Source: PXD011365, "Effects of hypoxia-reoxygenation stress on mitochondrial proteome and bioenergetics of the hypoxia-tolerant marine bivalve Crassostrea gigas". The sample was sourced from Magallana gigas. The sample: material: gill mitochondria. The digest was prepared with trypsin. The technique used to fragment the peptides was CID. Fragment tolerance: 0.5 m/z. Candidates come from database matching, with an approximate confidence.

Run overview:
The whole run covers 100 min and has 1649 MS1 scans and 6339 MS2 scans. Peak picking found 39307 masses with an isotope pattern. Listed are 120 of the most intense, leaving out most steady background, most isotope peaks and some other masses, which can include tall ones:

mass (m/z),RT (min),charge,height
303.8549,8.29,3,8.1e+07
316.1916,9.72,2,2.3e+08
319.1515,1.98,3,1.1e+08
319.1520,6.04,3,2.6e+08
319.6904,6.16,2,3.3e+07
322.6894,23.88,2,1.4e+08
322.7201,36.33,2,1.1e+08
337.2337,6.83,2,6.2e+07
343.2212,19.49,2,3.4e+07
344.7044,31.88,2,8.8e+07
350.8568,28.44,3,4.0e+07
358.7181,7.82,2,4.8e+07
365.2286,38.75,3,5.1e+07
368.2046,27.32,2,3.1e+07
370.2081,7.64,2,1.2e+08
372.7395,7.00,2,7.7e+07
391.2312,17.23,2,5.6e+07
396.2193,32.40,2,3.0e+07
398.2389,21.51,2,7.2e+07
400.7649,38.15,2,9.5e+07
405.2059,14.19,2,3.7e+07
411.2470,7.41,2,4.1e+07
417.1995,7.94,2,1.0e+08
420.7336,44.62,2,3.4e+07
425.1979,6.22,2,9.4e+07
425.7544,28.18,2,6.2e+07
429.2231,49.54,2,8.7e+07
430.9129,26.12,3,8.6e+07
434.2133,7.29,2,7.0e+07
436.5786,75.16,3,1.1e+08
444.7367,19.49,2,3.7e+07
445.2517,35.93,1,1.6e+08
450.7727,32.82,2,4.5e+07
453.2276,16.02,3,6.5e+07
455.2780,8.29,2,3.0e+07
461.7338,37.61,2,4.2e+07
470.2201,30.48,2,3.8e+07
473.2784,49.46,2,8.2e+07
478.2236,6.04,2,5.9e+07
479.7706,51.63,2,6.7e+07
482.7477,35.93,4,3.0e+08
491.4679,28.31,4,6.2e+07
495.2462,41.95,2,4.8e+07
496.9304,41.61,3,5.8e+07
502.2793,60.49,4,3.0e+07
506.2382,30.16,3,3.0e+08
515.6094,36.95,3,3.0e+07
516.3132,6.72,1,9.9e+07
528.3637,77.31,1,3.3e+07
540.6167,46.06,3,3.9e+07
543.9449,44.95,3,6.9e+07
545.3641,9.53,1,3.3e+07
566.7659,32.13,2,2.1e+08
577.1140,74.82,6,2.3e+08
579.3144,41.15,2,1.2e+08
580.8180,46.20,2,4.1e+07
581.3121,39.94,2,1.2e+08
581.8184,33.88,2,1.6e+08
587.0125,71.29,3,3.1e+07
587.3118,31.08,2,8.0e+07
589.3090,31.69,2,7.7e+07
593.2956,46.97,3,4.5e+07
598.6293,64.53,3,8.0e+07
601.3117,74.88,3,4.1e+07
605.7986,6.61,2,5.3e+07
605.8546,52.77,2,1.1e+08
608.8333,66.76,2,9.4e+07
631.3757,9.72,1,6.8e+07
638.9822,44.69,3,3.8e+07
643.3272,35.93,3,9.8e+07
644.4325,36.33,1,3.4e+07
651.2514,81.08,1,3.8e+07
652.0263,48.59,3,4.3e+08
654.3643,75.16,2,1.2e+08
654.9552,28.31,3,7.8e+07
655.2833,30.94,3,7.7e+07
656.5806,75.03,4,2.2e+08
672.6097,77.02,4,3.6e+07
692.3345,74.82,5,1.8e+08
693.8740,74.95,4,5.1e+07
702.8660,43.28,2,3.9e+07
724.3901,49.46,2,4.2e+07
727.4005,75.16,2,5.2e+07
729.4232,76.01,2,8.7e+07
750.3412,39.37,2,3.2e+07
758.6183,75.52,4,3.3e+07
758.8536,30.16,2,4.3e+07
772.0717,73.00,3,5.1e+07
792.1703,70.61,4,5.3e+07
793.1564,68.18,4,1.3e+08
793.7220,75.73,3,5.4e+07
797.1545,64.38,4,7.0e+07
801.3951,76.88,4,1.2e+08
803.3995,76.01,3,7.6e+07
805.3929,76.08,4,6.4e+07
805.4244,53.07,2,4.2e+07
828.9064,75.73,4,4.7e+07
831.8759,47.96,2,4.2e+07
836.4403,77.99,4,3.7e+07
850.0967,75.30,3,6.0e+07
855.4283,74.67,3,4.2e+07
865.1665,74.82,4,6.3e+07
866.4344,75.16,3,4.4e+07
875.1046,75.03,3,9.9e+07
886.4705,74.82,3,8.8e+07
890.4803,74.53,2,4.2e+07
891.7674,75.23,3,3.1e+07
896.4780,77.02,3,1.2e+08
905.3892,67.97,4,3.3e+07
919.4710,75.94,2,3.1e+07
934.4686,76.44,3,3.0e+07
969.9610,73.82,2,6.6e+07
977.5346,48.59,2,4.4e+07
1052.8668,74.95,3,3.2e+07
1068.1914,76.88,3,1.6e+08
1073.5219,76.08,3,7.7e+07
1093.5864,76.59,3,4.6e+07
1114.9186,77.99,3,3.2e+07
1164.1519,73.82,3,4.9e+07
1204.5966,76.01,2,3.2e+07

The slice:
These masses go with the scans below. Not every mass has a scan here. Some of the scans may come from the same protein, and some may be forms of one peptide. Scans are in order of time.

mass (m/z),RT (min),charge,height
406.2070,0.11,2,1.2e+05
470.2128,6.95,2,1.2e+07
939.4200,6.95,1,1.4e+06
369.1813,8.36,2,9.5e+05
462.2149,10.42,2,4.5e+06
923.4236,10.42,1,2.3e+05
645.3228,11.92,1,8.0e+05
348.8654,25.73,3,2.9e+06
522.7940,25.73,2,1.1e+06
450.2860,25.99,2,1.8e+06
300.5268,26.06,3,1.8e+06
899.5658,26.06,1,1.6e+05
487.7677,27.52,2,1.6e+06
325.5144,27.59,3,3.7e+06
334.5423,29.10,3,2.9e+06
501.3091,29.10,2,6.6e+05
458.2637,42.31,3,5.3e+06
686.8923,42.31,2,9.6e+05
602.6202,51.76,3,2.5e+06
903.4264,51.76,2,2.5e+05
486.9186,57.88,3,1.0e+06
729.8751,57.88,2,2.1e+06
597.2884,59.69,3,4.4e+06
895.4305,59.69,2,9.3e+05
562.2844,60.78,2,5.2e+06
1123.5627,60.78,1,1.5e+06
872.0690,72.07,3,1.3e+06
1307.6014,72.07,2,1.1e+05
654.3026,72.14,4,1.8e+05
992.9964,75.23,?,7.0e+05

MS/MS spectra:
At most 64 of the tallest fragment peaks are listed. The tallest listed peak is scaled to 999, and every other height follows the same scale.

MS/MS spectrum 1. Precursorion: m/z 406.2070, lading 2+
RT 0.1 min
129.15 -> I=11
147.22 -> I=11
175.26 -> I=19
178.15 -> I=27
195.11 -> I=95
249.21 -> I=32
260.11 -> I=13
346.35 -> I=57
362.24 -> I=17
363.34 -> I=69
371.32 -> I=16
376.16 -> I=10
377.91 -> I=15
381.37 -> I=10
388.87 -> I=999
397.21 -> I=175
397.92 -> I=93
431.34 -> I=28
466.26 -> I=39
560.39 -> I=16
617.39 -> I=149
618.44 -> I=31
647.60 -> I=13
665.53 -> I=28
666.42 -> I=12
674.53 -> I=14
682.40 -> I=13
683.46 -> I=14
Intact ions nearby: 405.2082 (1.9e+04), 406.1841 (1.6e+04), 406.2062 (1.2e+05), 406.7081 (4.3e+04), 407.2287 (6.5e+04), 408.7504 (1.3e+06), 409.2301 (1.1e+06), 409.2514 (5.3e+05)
Candidates:
1. GHGVDAQK	highly likely
Protein: Putative ferric-chelate reductase 1 (CGI_10026143, K1QTJ9, Magallana gigas)
Matched peaks: y1 = 147.22, b2-NH3 = 178.15, b2 = 195.11, y3 = 346.35, prec-H2O²⁺ = 397.21, b5 = 466.26, y6 = 617.39, y6 isotope = 618.44, b7 = 665.53, b7 isotope = 666.42

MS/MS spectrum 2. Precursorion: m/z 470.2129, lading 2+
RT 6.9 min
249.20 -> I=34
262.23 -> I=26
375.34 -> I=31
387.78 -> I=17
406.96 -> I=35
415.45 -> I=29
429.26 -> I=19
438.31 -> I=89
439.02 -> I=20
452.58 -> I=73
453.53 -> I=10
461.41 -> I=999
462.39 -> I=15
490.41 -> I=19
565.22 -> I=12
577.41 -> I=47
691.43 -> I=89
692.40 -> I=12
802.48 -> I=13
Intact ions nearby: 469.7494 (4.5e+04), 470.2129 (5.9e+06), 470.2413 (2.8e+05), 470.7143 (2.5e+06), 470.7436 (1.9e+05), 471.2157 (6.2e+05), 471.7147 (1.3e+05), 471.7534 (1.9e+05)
Candidates:
1. M[Oxidation]TNSDLSR	almost certain
Protein: Large ribosomal subunit protein uL4 C-terminal domain-containing protein (A0A8W8I0U1, Magallana gigas)
Matched peaks: b2 = 249.20, y2 = 262.23, y3 = 375.34, prec-H2O²⁺ = 461.41, y5 = 577.41, y6 = 691.43, y6 isotope = 692.40

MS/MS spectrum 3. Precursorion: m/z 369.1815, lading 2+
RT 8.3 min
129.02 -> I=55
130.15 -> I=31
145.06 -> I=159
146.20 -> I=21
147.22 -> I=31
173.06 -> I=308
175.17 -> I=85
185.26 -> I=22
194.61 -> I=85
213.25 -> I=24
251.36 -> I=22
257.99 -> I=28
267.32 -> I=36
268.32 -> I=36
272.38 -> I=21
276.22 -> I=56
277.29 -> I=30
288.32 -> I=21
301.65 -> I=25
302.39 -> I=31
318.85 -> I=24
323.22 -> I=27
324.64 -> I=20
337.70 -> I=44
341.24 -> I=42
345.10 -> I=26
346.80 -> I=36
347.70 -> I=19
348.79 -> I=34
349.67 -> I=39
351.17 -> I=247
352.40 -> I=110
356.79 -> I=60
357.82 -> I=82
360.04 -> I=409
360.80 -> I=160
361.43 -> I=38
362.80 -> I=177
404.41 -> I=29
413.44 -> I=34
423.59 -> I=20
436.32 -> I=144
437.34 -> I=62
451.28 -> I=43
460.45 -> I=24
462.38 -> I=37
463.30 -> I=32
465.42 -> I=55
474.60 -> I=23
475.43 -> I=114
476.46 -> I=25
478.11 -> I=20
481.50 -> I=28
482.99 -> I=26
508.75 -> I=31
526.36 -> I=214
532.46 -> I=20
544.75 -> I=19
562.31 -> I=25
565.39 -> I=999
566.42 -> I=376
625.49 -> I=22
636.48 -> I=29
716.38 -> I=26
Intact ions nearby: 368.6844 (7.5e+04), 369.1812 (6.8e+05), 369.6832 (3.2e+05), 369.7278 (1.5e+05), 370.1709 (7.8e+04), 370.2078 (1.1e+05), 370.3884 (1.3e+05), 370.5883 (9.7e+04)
Candidates: unidentified

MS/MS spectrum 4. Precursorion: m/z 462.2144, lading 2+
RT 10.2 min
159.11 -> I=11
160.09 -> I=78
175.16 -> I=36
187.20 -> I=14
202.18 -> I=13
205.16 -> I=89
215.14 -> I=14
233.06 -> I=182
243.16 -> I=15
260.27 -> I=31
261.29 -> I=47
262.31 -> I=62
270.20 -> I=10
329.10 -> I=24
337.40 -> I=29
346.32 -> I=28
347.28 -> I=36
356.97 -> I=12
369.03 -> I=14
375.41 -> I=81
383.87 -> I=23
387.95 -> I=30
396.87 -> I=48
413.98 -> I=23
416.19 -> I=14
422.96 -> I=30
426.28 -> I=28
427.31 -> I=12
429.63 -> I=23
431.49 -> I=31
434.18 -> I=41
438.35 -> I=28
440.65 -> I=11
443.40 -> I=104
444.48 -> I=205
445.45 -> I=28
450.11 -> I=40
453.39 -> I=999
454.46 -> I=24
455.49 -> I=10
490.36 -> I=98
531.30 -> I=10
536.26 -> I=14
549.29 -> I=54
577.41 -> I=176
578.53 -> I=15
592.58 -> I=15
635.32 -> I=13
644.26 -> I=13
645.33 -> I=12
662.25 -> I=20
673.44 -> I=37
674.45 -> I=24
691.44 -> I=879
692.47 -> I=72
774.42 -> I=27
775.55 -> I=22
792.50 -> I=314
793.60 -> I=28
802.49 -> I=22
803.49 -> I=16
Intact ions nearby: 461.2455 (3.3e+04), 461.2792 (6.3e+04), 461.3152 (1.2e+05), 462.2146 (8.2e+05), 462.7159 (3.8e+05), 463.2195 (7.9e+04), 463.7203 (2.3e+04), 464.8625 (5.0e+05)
Relative to scan 2, this peptide measures about 16.00 Da lighter. Shared peaks include that scan's y2, y3, y5 and y6. Shifted by that mass: that scan's b2 to 233.06.
Candidates:
1. MTNSDLSR	almost certain
Protein: Large ribosomal subunit protein uL4 C-terminal domain-containing protein (A0A8W8I0U1, Magallana gigas)
Matched peaks: y1 = 175.16, a2 = 205.16, b2 = 233.06, y2 = 262.31, y6²⁺ = 346.32, b3 = 347.28, y3 = 375.41, y7²⁺ = 396.87, b4 = 434.18, prec-H2O²⁺ = 453.39, y4 = 490.36, b5 = 549.29, y5 = 577.41, y5 isotope = 578.53, b6 = 662.25, y6-H2O = 673.44, y6 = 691.44, y6 isotope = 692.47, y7-H2O = 774.42, y7 = 792.50, y7 isotope = 793.60

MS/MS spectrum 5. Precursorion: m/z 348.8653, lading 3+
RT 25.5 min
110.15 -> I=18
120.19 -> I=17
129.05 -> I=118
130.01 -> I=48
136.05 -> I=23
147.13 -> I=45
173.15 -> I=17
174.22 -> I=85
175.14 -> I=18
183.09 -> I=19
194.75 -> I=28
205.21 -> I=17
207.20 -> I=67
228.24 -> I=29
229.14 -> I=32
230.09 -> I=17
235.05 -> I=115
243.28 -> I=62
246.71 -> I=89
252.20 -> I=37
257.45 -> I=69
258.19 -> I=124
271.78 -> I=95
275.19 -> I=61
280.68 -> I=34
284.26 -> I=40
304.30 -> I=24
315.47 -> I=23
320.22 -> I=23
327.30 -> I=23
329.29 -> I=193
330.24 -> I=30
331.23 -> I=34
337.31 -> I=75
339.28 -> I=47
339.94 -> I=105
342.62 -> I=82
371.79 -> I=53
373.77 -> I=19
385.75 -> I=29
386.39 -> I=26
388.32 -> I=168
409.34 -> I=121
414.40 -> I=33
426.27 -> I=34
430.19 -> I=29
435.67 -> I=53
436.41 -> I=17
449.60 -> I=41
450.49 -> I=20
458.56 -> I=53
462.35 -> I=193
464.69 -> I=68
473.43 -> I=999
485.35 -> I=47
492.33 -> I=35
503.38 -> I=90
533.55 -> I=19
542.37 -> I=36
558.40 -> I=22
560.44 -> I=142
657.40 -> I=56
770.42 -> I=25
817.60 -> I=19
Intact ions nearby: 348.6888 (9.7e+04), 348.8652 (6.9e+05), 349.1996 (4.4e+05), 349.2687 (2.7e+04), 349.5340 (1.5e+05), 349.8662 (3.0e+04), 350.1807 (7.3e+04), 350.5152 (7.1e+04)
Candidates:
1. VKAWGDIQK	almost certain
Protein: Large ribosomal subunit protein uL4 C-terminal domain-containing protein (A0A8W8I0U1, Magallana gigas)
Matched peaks: y1 = 147.13, b2 = 228.24, y4²⁺ = 252.20, y2-NH3 = 258.19, b5²⁺ or y5-H2O²⁺ = 271.78, y2 = 275.19, y5²⁺ = 280.68, b6²⁺ = 329.29, b7²⁺ = 385.75, y3 = 388.32, y7²⁺ = 409.34, y8²⁺ = 473.43, b4 = 485.35, y4 = 503.38, b5 = 542.37, y5 = 560.44, b6 = 657.40, b7 = 770.42

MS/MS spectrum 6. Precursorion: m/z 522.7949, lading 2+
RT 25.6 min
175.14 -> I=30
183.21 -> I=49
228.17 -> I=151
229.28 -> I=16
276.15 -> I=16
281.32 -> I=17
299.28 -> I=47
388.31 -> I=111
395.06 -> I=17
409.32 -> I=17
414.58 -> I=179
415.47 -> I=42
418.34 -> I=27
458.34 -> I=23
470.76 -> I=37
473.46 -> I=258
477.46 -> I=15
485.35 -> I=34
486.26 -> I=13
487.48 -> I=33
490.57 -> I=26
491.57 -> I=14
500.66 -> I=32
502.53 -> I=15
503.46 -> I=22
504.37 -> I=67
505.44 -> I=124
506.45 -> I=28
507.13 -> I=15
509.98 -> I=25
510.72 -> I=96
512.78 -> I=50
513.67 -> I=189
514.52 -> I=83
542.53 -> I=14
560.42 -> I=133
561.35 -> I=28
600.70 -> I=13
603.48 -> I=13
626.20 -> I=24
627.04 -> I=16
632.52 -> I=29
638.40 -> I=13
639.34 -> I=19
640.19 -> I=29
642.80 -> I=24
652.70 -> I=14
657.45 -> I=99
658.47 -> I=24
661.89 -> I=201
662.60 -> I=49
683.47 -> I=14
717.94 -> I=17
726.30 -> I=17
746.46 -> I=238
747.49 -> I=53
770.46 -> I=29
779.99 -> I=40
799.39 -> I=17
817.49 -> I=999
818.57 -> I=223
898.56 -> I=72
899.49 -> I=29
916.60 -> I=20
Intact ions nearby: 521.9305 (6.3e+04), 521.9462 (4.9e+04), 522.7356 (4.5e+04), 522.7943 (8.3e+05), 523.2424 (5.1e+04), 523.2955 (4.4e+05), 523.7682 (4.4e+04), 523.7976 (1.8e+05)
Same neutral mass as scan 5, at another charge and at about the same time. Recurring here: that scan's b2, b6, b7, y3, y4, y5 and y8²⁺.
Candidates:
1. VKAWGDIQK	almost certain
Protein: Large ribosomal subunit protein uL4 C-terminal domain-containing protein (A0A8W8I0U1, Magallana gigas)
Matched peaks: b2 = 228.17, b3 = 299.28, y3 = 388.31, y8²⁺ = 473.46, y4 = 503.46, prec-H2O²⁺ = 513.67, y5 = 560.42, y5 isotope = 561.35, b6 = 657.45, b6 isotope = 658.47, y6 = 746.46, y6 isotope = 747.49, b7 = 770.46, y7 = 817.49, y7 isotope = 818.57, b8 = 898.56, b8 isotope = 899.49

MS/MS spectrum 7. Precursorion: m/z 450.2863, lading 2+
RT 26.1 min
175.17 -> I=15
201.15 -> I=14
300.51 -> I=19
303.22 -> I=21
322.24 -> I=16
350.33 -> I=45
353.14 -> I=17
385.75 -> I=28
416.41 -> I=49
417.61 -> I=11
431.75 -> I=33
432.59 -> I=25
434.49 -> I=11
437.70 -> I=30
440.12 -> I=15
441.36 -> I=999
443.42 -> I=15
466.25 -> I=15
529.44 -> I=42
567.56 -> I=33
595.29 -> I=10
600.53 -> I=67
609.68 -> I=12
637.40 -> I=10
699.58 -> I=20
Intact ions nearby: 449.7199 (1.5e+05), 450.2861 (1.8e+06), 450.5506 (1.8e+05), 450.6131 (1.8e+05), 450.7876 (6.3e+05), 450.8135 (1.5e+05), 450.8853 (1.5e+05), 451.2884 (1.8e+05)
Candidates:
1. EAVALLKR	almost certain
Protein: Large ribosomal subunit protein uL4 C-terminal domain-containing protein (A0A8W8I0U1, Magallana gigas)
Matched peaks: y1 = 175.17, y2 = 303.22, y6²⁺ = 350.33, y7²⁺ = 385.75, y3 = 416.41, y3 isotope = 417.61, prec-H2O²⁺ = 441.36, y4 = 529.44, y5 = 600.53

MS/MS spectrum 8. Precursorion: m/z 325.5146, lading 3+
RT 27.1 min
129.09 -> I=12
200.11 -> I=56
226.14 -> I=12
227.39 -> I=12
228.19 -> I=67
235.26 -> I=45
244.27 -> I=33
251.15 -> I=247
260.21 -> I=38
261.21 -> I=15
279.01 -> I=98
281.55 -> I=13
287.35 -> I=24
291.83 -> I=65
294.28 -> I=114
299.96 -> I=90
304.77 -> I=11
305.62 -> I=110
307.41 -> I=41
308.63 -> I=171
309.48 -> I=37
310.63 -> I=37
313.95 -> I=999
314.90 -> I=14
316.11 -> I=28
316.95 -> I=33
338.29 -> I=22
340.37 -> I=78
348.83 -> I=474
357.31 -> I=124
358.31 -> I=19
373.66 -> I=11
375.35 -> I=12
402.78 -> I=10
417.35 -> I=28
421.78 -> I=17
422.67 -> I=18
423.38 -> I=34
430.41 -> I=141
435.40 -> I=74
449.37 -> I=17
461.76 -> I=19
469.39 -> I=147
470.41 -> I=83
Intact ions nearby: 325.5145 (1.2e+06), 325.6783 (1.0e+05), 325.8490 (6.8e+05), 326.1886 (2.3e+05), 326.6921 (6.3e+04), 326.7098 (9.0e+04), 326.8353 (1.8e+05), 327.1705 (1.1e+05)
Candidates:
1. DYNLPKPK	almost certain
Protein: Large ribosomal subunit protein uL4 C-terminal domain-containing protein (A0A8W8I0U1, Magallana gigas)
Matched peaks: y4²⁺ = 235.26, y2 = 244.27, a2 = 251.15, b2 = 279.01, y5²⁺ = 291.83, y6²⁺ = 348.83, b6-H2O²⁺ = 357.31, y7²⁺ = 430.41, y4 = 469.39

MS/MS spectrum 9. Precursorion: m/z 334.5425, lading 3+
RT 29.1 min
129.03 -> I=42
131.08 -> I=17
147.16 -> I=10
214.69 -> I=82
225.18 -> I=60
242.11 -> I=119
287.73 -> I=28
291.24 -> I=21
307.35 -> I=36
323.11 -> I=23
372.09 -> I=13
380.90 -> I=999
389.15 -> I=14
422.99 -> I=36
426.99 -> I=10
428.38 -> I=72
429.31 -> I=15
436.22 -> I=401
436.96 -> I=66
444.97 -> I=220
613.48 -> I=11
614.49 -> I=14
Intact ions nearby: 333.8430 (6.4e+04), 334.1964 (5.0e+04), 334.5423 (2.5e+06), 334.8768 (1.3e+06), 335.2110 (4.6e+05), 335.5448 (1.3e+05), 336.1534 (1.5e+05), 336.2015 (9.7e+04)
Candidates:
1. IQFGKPLAK	almost certain
Protein: glutaryl-CoA dehydrogenase (ETF) (A0A8W8I674, Magallana gigas)
Matched peaks: y1-H2O = 129.03, y4²⁺ or b4-H2O²⁺ = 214.69, b2-NH3 = 225.18, b2 = 242.11, b5²⁺ = 287.73, y6²⁺ = 307.35, y7²⁺ = 380.90, y8²⁺ = 444.97, y6 = 613.48

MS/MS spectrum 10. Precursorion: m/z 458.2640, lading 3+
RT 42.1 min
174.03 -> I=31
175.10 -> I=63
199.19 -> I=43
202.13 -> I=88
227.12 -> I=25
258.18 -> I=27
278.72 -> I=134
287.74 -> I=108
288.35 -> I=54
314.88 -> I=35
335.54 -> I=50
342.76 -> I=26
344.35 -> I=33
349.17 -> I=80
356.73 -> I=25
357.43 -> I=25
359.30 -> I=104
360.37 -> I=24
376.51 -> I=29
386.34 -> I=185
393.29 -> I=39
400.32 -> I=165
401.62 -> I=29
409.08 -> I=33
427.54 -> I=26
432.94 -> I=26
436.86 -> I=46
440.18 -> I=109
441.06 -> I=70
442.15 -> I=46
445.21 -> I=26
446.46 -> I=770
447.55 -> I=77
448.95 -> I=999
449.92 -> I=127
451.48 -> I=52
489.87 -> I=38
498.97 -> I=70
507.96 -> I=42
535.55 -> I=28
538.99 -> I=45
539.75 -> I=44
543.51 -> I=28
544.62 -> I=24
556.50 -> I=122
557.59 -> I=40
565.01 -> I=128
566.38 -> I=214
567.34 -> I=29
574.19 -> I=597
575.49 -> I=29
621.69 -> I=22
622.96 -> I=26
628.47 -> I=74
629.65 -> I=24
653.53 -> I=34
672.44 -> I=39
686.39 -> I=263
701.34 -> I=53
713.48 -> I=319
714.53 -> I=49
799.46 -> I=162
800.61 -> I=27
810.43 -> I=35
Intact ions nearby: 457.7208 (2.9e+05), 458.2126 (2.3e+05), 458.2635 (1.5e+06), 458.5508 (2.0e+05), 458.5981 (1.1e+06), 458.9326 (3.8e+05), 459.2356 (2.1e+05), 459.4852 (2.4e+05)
Candidates:
1. LLKSDEIQSALR	almost certain
Protein: Large ribosomal subunit protein uL4 C-terminal domain-containing protein (A0A8W8I0U1, Magallana gigas)
Matched peaks: y1 = 175.10, a2 = 199.19, b2 = 227.12, y5²⁺ = 287.74, y3 = 359.30, y3 isotope = 360.37, y4 = 446.46, y4 isotope = 447.55, y10-H2O²⁺ = 565.01, y5 or y10²⁺ = 574.19, b6 = 686.39, b7 = 799.46, b7 isotope = 800.61

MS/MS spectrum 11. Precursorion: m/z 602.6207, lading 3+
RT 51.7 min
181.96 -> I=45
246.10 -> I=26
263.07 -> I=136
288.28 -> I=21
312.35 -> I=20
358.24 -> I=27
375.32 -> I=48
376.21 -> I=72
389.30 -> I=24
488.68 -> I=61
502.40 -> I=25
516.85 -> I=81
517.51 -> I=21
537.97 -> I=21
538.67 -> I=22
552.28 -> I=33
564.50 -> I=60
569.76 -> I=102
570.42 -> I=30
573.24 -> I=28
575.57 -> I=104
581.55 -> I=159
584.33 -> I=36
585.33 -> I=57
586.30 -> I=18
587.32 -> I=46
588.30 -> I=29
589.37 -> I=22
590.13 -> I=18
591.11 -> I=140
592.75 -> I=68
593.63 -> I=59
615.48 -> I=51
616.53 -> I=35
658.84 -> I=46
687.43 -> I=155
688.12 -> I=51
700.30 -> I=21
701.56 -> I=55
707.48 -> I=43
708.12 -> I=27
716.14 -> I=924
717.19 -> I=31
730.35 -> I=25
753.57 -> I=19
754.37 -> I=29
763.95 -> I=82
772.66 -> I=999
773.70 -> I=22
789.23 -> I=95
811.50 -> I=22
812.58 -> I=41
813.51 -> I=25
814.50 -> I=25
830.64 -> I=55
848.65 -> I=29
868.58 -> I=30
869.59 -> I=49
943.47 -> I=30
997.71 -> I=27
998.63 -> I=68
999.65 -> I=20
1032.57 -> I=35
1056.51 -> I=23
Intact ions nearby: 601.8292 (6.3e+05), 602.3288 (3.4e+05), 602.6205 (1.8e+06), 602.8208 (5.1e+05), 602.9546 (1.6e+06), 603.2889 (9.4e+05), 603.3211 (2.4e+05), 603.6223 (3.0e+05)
Candidates:
1. DM[Oxidation]LGGNGISDEYHIIR	almost certain
Protein: glutaryl-CoA dehydrogenase (ETF) (A0A8W8I674, Magallana gigas)
Matched peaks: b2 = 263.07, y2 = 288.28, b3-H2O = 358.24, b3 = 376.21, y8²⁺ = 516.85, b6-NH3 = 587.32, y12²⁺ = 687.43, y5 = 701.56, y13²⁺ = 716.14, y14²⁺ = 772.66, y6-H2O = 812.58, y6 = 830.64, y8 = 1032.57

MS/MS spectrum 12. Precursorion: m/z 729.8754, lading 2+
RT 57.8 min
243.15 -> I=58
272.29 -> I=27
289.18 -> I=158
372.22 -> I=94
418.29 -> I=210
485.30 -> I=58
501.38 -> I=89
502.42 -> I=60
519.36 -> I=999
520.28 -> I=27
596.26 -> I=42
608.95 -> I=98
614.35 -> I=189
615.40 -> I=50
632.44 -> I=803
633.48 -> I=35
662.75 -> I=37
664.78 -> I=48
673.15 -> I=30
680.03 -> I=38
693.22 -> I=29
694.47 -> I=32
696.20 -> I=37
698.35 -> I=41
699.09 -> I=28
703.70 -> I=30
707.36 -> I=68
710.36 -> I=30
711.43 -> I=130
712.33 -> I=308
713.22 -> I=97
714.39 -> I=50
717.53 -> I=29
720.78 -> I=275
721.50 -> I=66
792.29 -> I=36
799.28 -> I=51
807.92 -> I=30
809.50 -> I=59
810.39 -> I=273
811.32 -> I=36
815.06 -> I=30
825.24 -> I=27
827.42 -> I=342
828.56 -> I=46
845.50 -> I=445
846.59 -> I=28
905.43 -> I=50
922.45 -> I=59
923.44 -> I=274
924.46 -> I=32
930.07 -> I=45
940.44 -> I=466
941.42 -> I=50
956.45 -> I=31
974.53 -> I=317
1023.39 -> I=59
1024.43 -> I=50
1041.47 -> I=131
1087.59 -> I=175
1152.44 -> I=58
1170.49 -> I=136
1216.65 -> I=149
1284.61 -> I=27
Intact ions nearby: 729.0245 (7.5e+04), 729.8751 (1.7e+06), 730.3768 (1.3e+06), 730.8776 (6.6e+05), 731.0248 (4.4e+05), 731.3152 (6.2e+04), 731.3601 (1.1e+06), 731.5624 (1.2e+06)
Candidates:
1. LEELENVLTENR	almost certain
Protein: Complex I-49kD (A0A8W8L925, Magallana gigas)
Matched peaks: b2 = 243.15, y2 = 289.18, b3 = 372.22, y3 = 418.29, b4 = 485.30, y4-H2O = 501.38, y4 = 519.36, y4 isotope = 520.28, b5-H2O = 596.26, y10²⁺ = 608.95, b5 = 614.35, y5 = 632.44, y5 isotope = 633.48, b6-H2O = 710.36, b6-NH3 = 711.43, prec-H2O²⁺ = 720.78, b7-H2O = 809.50, b7-NH3 = 810.39, b7-NH3 isotope = 811.32, b7 = 827.42, b7 isotope = 828.56, y7 = 845.50, y7 isotope = 846.59, b8-H2O = 922.45, b8-NH3 = 923.44, b8-NH3 isotope = 924.46, b8 = 940.44, b8 isotope = 941.42, y8-H2O = 956.45, y8 = 974.53, b9 = 1041.47, y9 = 1087.59, b10 = 1170.49, y10 = 1216.65, b11 = 1284.61

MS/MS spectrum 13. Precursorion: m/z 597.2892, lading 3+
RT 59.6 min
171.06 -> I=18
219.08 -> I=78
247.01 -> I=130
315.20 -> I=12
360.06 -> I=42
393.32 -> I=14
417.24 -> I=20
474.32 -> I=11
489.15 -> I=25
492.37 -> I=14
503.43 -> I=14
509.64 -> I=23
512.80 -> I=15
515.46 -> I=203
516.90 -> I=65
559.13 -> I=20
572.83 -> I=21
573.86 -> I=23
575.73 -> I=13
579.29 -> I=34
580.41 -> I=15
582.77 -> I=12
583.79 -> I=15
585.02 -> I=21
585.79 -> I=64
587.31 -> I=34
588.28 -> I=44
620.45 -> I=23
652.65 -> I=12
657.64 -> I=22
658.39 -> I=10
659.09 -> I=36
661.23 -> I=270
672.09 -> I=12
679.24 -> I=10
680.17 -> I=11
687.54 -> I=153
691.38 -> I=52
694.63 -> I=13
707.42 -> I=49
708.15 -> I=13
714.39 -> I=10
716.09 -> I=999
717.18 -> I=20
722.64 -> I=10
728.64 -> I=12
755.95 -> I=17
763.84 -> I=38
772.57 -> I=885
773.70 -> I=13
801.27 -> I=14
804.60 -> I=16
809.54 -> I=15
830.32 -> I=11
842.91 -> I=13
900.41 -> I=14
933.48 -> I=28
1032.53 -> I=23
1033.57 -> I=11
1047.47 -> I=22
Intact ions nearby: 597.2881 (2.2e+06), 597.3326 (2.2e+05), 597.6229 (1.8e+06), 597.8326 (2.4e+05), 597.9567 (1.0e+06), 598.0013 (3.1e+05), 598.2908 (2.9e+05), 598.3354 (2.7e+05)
Compared with scan 11, the neutral mass is about 15.99 Da lighter. Shared peaks include scan 11's y8, y8²⁺, y12²⁺, y13²⁺ and y14²⁺. Moved by the same mass: that scan's b2 to 247.01, b3 to 360.06.
Candidates:
1. DMLGGNGISDEYHIIR	almost certain
Protein: glutaryl-CoA dehydrogenase (ETF) (A0A8W8I674, Magallana gigas)
Matched peaks: a2 = 219.08, b2 = 247.01, b3 = 360.06, b4 = 417.24, y14³⁺ = 515.46, y8²⁺ = 516.90, b6 = 588.28, y11²⁺ = 659.09, y12²⁺ = 687.54, y13²⁺ = 716.09, y14²⁺ = 772.57, y8 = 1032.53, y8 isotope = 1033.57

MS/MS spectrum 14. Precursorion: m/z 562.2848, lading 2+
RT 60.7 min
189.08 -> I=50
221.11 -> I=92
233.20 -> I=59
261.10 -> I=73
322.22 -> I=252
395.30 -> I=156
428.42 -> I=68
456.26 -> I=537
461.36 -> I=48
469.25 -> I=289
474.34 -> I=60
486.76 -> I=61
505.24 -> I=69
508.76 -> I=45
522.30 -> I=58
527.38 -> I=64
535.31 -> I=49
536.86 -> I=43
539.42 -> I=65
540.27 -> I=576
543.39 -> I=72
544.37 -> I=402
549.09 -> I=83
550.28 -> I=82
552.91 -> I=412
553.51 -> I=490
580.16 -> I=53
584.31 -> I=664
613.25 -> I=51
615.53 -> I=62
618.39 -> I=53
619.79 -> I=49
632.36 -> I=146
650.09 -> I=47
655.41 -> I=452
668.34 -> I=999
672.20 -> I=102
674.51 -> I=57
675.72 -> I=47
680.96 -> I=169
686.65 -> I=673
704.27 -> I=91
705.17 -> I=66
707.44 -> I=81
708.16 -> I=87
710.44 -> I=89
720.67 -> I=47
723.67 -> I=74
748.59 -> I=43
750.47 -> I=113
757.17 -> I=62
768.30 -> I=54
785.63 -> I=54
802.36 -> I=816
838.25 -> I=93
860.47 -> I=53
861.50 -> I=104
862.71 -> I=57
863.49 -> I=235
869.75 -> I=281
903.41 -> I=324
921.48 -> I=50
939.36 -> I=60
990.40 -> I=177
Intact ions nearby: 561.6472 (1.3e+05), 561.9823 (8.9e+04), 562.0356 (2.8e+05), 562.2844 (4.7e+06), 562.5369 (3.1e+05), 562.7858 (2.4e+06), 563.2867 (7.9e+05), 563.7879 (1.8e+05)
Candidates:
1. AITGLQAFTSD	almost certain
Protein: glutaryl-CoA dehydrogenase (ETF) (A0A8W8I674, Magallana gigas)
Matched peaks: y2 = 221.11, y3 = 322.22, b5 = 456.26, y4 = 469.25, y5-H2O = 522.30, y5 = 540.27, prec-H2O²⁺ = 553.51, b6 = 584.31, b7 = 655.41, y6 = 668.34, b8 = 802.36, y8 = 838.25, b9 = 903.41, y9-H2O = 921.48, y9 = 939.36, b10 = 990.40

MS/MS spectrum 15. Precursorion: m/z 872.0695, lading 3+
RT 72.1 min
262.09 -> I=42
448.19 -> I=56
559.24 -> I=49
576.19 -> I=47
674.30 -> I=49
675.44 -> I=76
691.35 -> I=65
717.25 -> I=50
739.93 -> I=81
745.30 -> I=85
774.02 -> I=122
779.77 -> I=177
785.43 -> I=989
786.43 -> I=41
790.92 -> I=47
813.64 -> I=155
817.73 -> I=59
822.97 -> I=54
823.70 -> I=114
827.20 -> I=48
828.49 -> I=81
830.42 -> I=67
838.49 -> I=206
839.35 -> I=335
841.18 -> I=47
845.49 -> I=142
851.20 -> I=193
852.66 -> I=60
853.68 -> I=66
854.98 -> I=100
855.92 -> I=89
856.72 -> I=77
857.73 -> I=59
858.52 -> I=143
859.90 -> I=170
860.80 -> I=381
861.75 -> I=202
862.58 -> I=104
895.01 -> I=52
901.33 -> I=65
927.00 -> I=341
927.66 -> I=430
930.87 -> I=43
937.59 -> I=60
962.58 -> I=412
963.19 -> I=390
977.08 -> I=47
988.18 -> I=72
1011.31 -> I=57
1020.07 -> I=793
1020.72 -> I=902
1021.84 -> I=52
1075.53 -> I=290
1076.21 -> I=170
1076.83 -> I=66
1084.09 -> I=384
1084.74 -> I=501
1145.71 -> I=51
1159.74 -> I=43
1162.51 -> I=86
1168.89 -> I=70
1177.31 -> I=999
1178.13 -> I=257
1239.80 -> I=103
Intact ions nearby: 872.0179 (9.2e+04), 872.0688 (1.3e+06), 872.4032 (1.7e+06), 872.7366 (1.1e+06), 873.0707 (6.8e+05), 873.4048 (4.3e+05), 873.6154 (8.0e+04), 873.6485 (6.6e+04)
Candidates:
1. FNWQDALNM[Oxidation]ESQLTEEEKMVR	highly likely
Protein: glutaryl-CoA dehydrogenase (ETF) (A0A8W8I674, Magallana gigas)
Matched peaks: b2 = 262.09, b3 = 448.19, b4-NH3 = 559.24, b4 = 576.19, b5-NH3 = 674.30, y11²⁺ = 675.44, b5 = 691.35, y12²⁺ = 739.93, b6-NH3 = 745.30, y19³⁺ = 785.43, y13²⁺ = 813.64, b7-NH3 = 858.52, y15²⁺ = 927.00, y16²⁺ = 962.58, b16²⁺ = 977.08, y17²⁺ = 1020.07, y18²⁺ = 1084.09, y19²⁺ = 1177.31

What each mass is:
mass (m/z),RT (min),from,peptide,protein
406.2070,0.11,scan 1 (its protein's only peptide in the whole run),GHGVDAQK,Putative ferric-chelate reductase 1 (K1QTJ9) (rests on one peptide)
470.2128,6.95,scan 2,M[Oxidation]TNSDLSR,Large ribosomal subunit protein uL4 C-terminal domain-containing protein (A0A8W8I0U1)
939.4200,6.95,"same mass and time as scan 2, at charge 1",M[Oxidation]TNSDLSR,Large ribosomal subunit protein uL4 C-terminal domain-containing protein (A0A8W8I0U1)
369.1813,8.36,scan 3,not assigned,-
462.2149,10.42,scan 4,MTNSDLSR,Large ribosomal subunit protein uL4 C-terminal domain-containing protein (A0A8W8I0U1)
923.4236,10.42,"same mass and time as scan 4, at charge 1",MTNSDLSR,Large ribosomal subunit protein uL4 C-terminal domain-containing protein (A0A8W8I0U1)
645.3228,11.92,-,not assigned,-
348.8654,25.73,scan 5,VKAWGDIQK,Large ribosomal subunit protein uL4 C-terminal domain-containing protein (A0A8W8I0U1)
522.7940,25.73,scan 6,VKAWGDIQK,Large ribosomal subunit protein uL4 C-terminal domain-containing protein (A0A8W8I0U1)
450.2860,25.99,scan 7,EAVALLKR,Large ribosomal subunit protein uL4 C-terminal domain-containing protein (A0A8W8I0U1)
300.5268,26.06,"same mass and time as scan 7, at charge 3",EAVALLKR,Large ribosomal subunit protein uL4 C-terminal domain-containing protein (A0A8W8I0U1)
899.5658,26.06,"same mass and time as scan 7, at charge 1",EAVALLKR,Large ribosomal subunit protein uL4 C-terminal domain-containing protein (A0A8W8I0U1)
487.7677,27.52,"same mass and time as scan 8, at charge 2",DYNLPKPK,Large ribosomal subunit protein uL4 C-terminal domain-containing protein (A0A8W8I0U1)
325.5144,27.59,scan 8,DYNLPKPK,Large ribosomal subunit protein uL4 C-terminal domain-containing protein (A0A8W8I0U1)
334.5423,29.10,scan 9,IQFGKPLAK,glutaryl-CoA dehydrogenase (ETF) (A0A8W8I674)
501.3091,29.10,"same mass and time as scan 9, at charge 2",IQFGKPLAK,glutaryl-CoA dehydrogenase (ETF) (A0A8W8I674)
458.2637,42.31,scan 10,LLKSDEIQSALR,Large ribosomal subunit protein uL4 C-terminal domain-containing protein (A0A8W8I0U1)
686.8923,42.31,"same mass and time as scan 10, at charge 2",LLKSDEIQSALR,Large ribosomal subunit protein uL4 C-terminal domain-containing protein (A0A8W8I0U1)
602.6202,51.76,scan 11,DM[Oxidation]LGGNGISDEYHIIR,glutaryl-CoA dehydrogenase (ETF) (A0A8W8I674)
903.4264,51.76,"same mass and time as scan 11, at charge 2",DM[Oxidation]LGGNGISDEYHIIR,glutaryl-CoA dehydrogenase (ETF) (A0A8W8I674)
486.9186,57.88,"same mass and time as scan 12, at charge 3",LEELENVLTENR,Complex I-49kD (A0A8W8L925)
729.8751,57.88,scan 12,LEELENVLTENR,Complex I-49kD (A0A8W8L925)
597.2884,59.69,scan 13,DMLGGNGISDEYHIIR,glutaryl-CoA dehydrogenase (ETF) (A0A8W8I674)
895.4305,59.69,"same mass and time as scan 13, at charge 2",DMLGGNGISDEYHIIR,glutaryl-CoA dehydrogenase (ETF) (A0A8W8I674)
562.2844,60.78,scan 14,AITGLQAFTSD,glutaryl-CoA dehydrogenase (ETF) (A0A8W8I674)
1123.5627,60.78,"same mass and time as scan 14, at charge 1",AITGLQAFTSD,glutaryl-CoA dehydrogenase (ETF) (A0A8W8I674)
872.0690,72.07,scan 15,FNWQDALNM[Oxidation]ESQLTEEEKMVR,glutaryl-CoA dehydrogenase (ETF) (A0A8W8I674)
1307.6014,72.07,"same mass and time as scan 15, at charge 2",FNWQDALNM[Oxidation]ESQLTEEEKMVR,glutaryl-CoA dehydrogenase (ETF) (A0A8W8I674)
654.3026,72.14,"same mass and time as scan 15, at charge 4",FNWQDALNM[Oxidation]ESQLTEEEKMVR,glutaryl-CoA dehydrogenase (ETF) (A0A8W8I674)
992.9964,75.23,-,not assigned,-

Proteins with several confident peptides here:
- Scans 2, 4, 5, 6, 7, 8 and 10: 5 peptides of Large ribosomal subunit protein uL4 C-terminal domain-containing protein (A0A8W8I0U1, Magallana gigas). These scans cover residues 165-181 and 275-302 of its 383 residues.
- Scans 9, 11, 13, 14 and 15: 4 peptides of glutaryl-CoA dehydrogenase (ETF) (A0A8W8I674, Magallana gigas). These scans cover residues 47-67, 321-329, 388-403 and 428-438 of its 438 residues.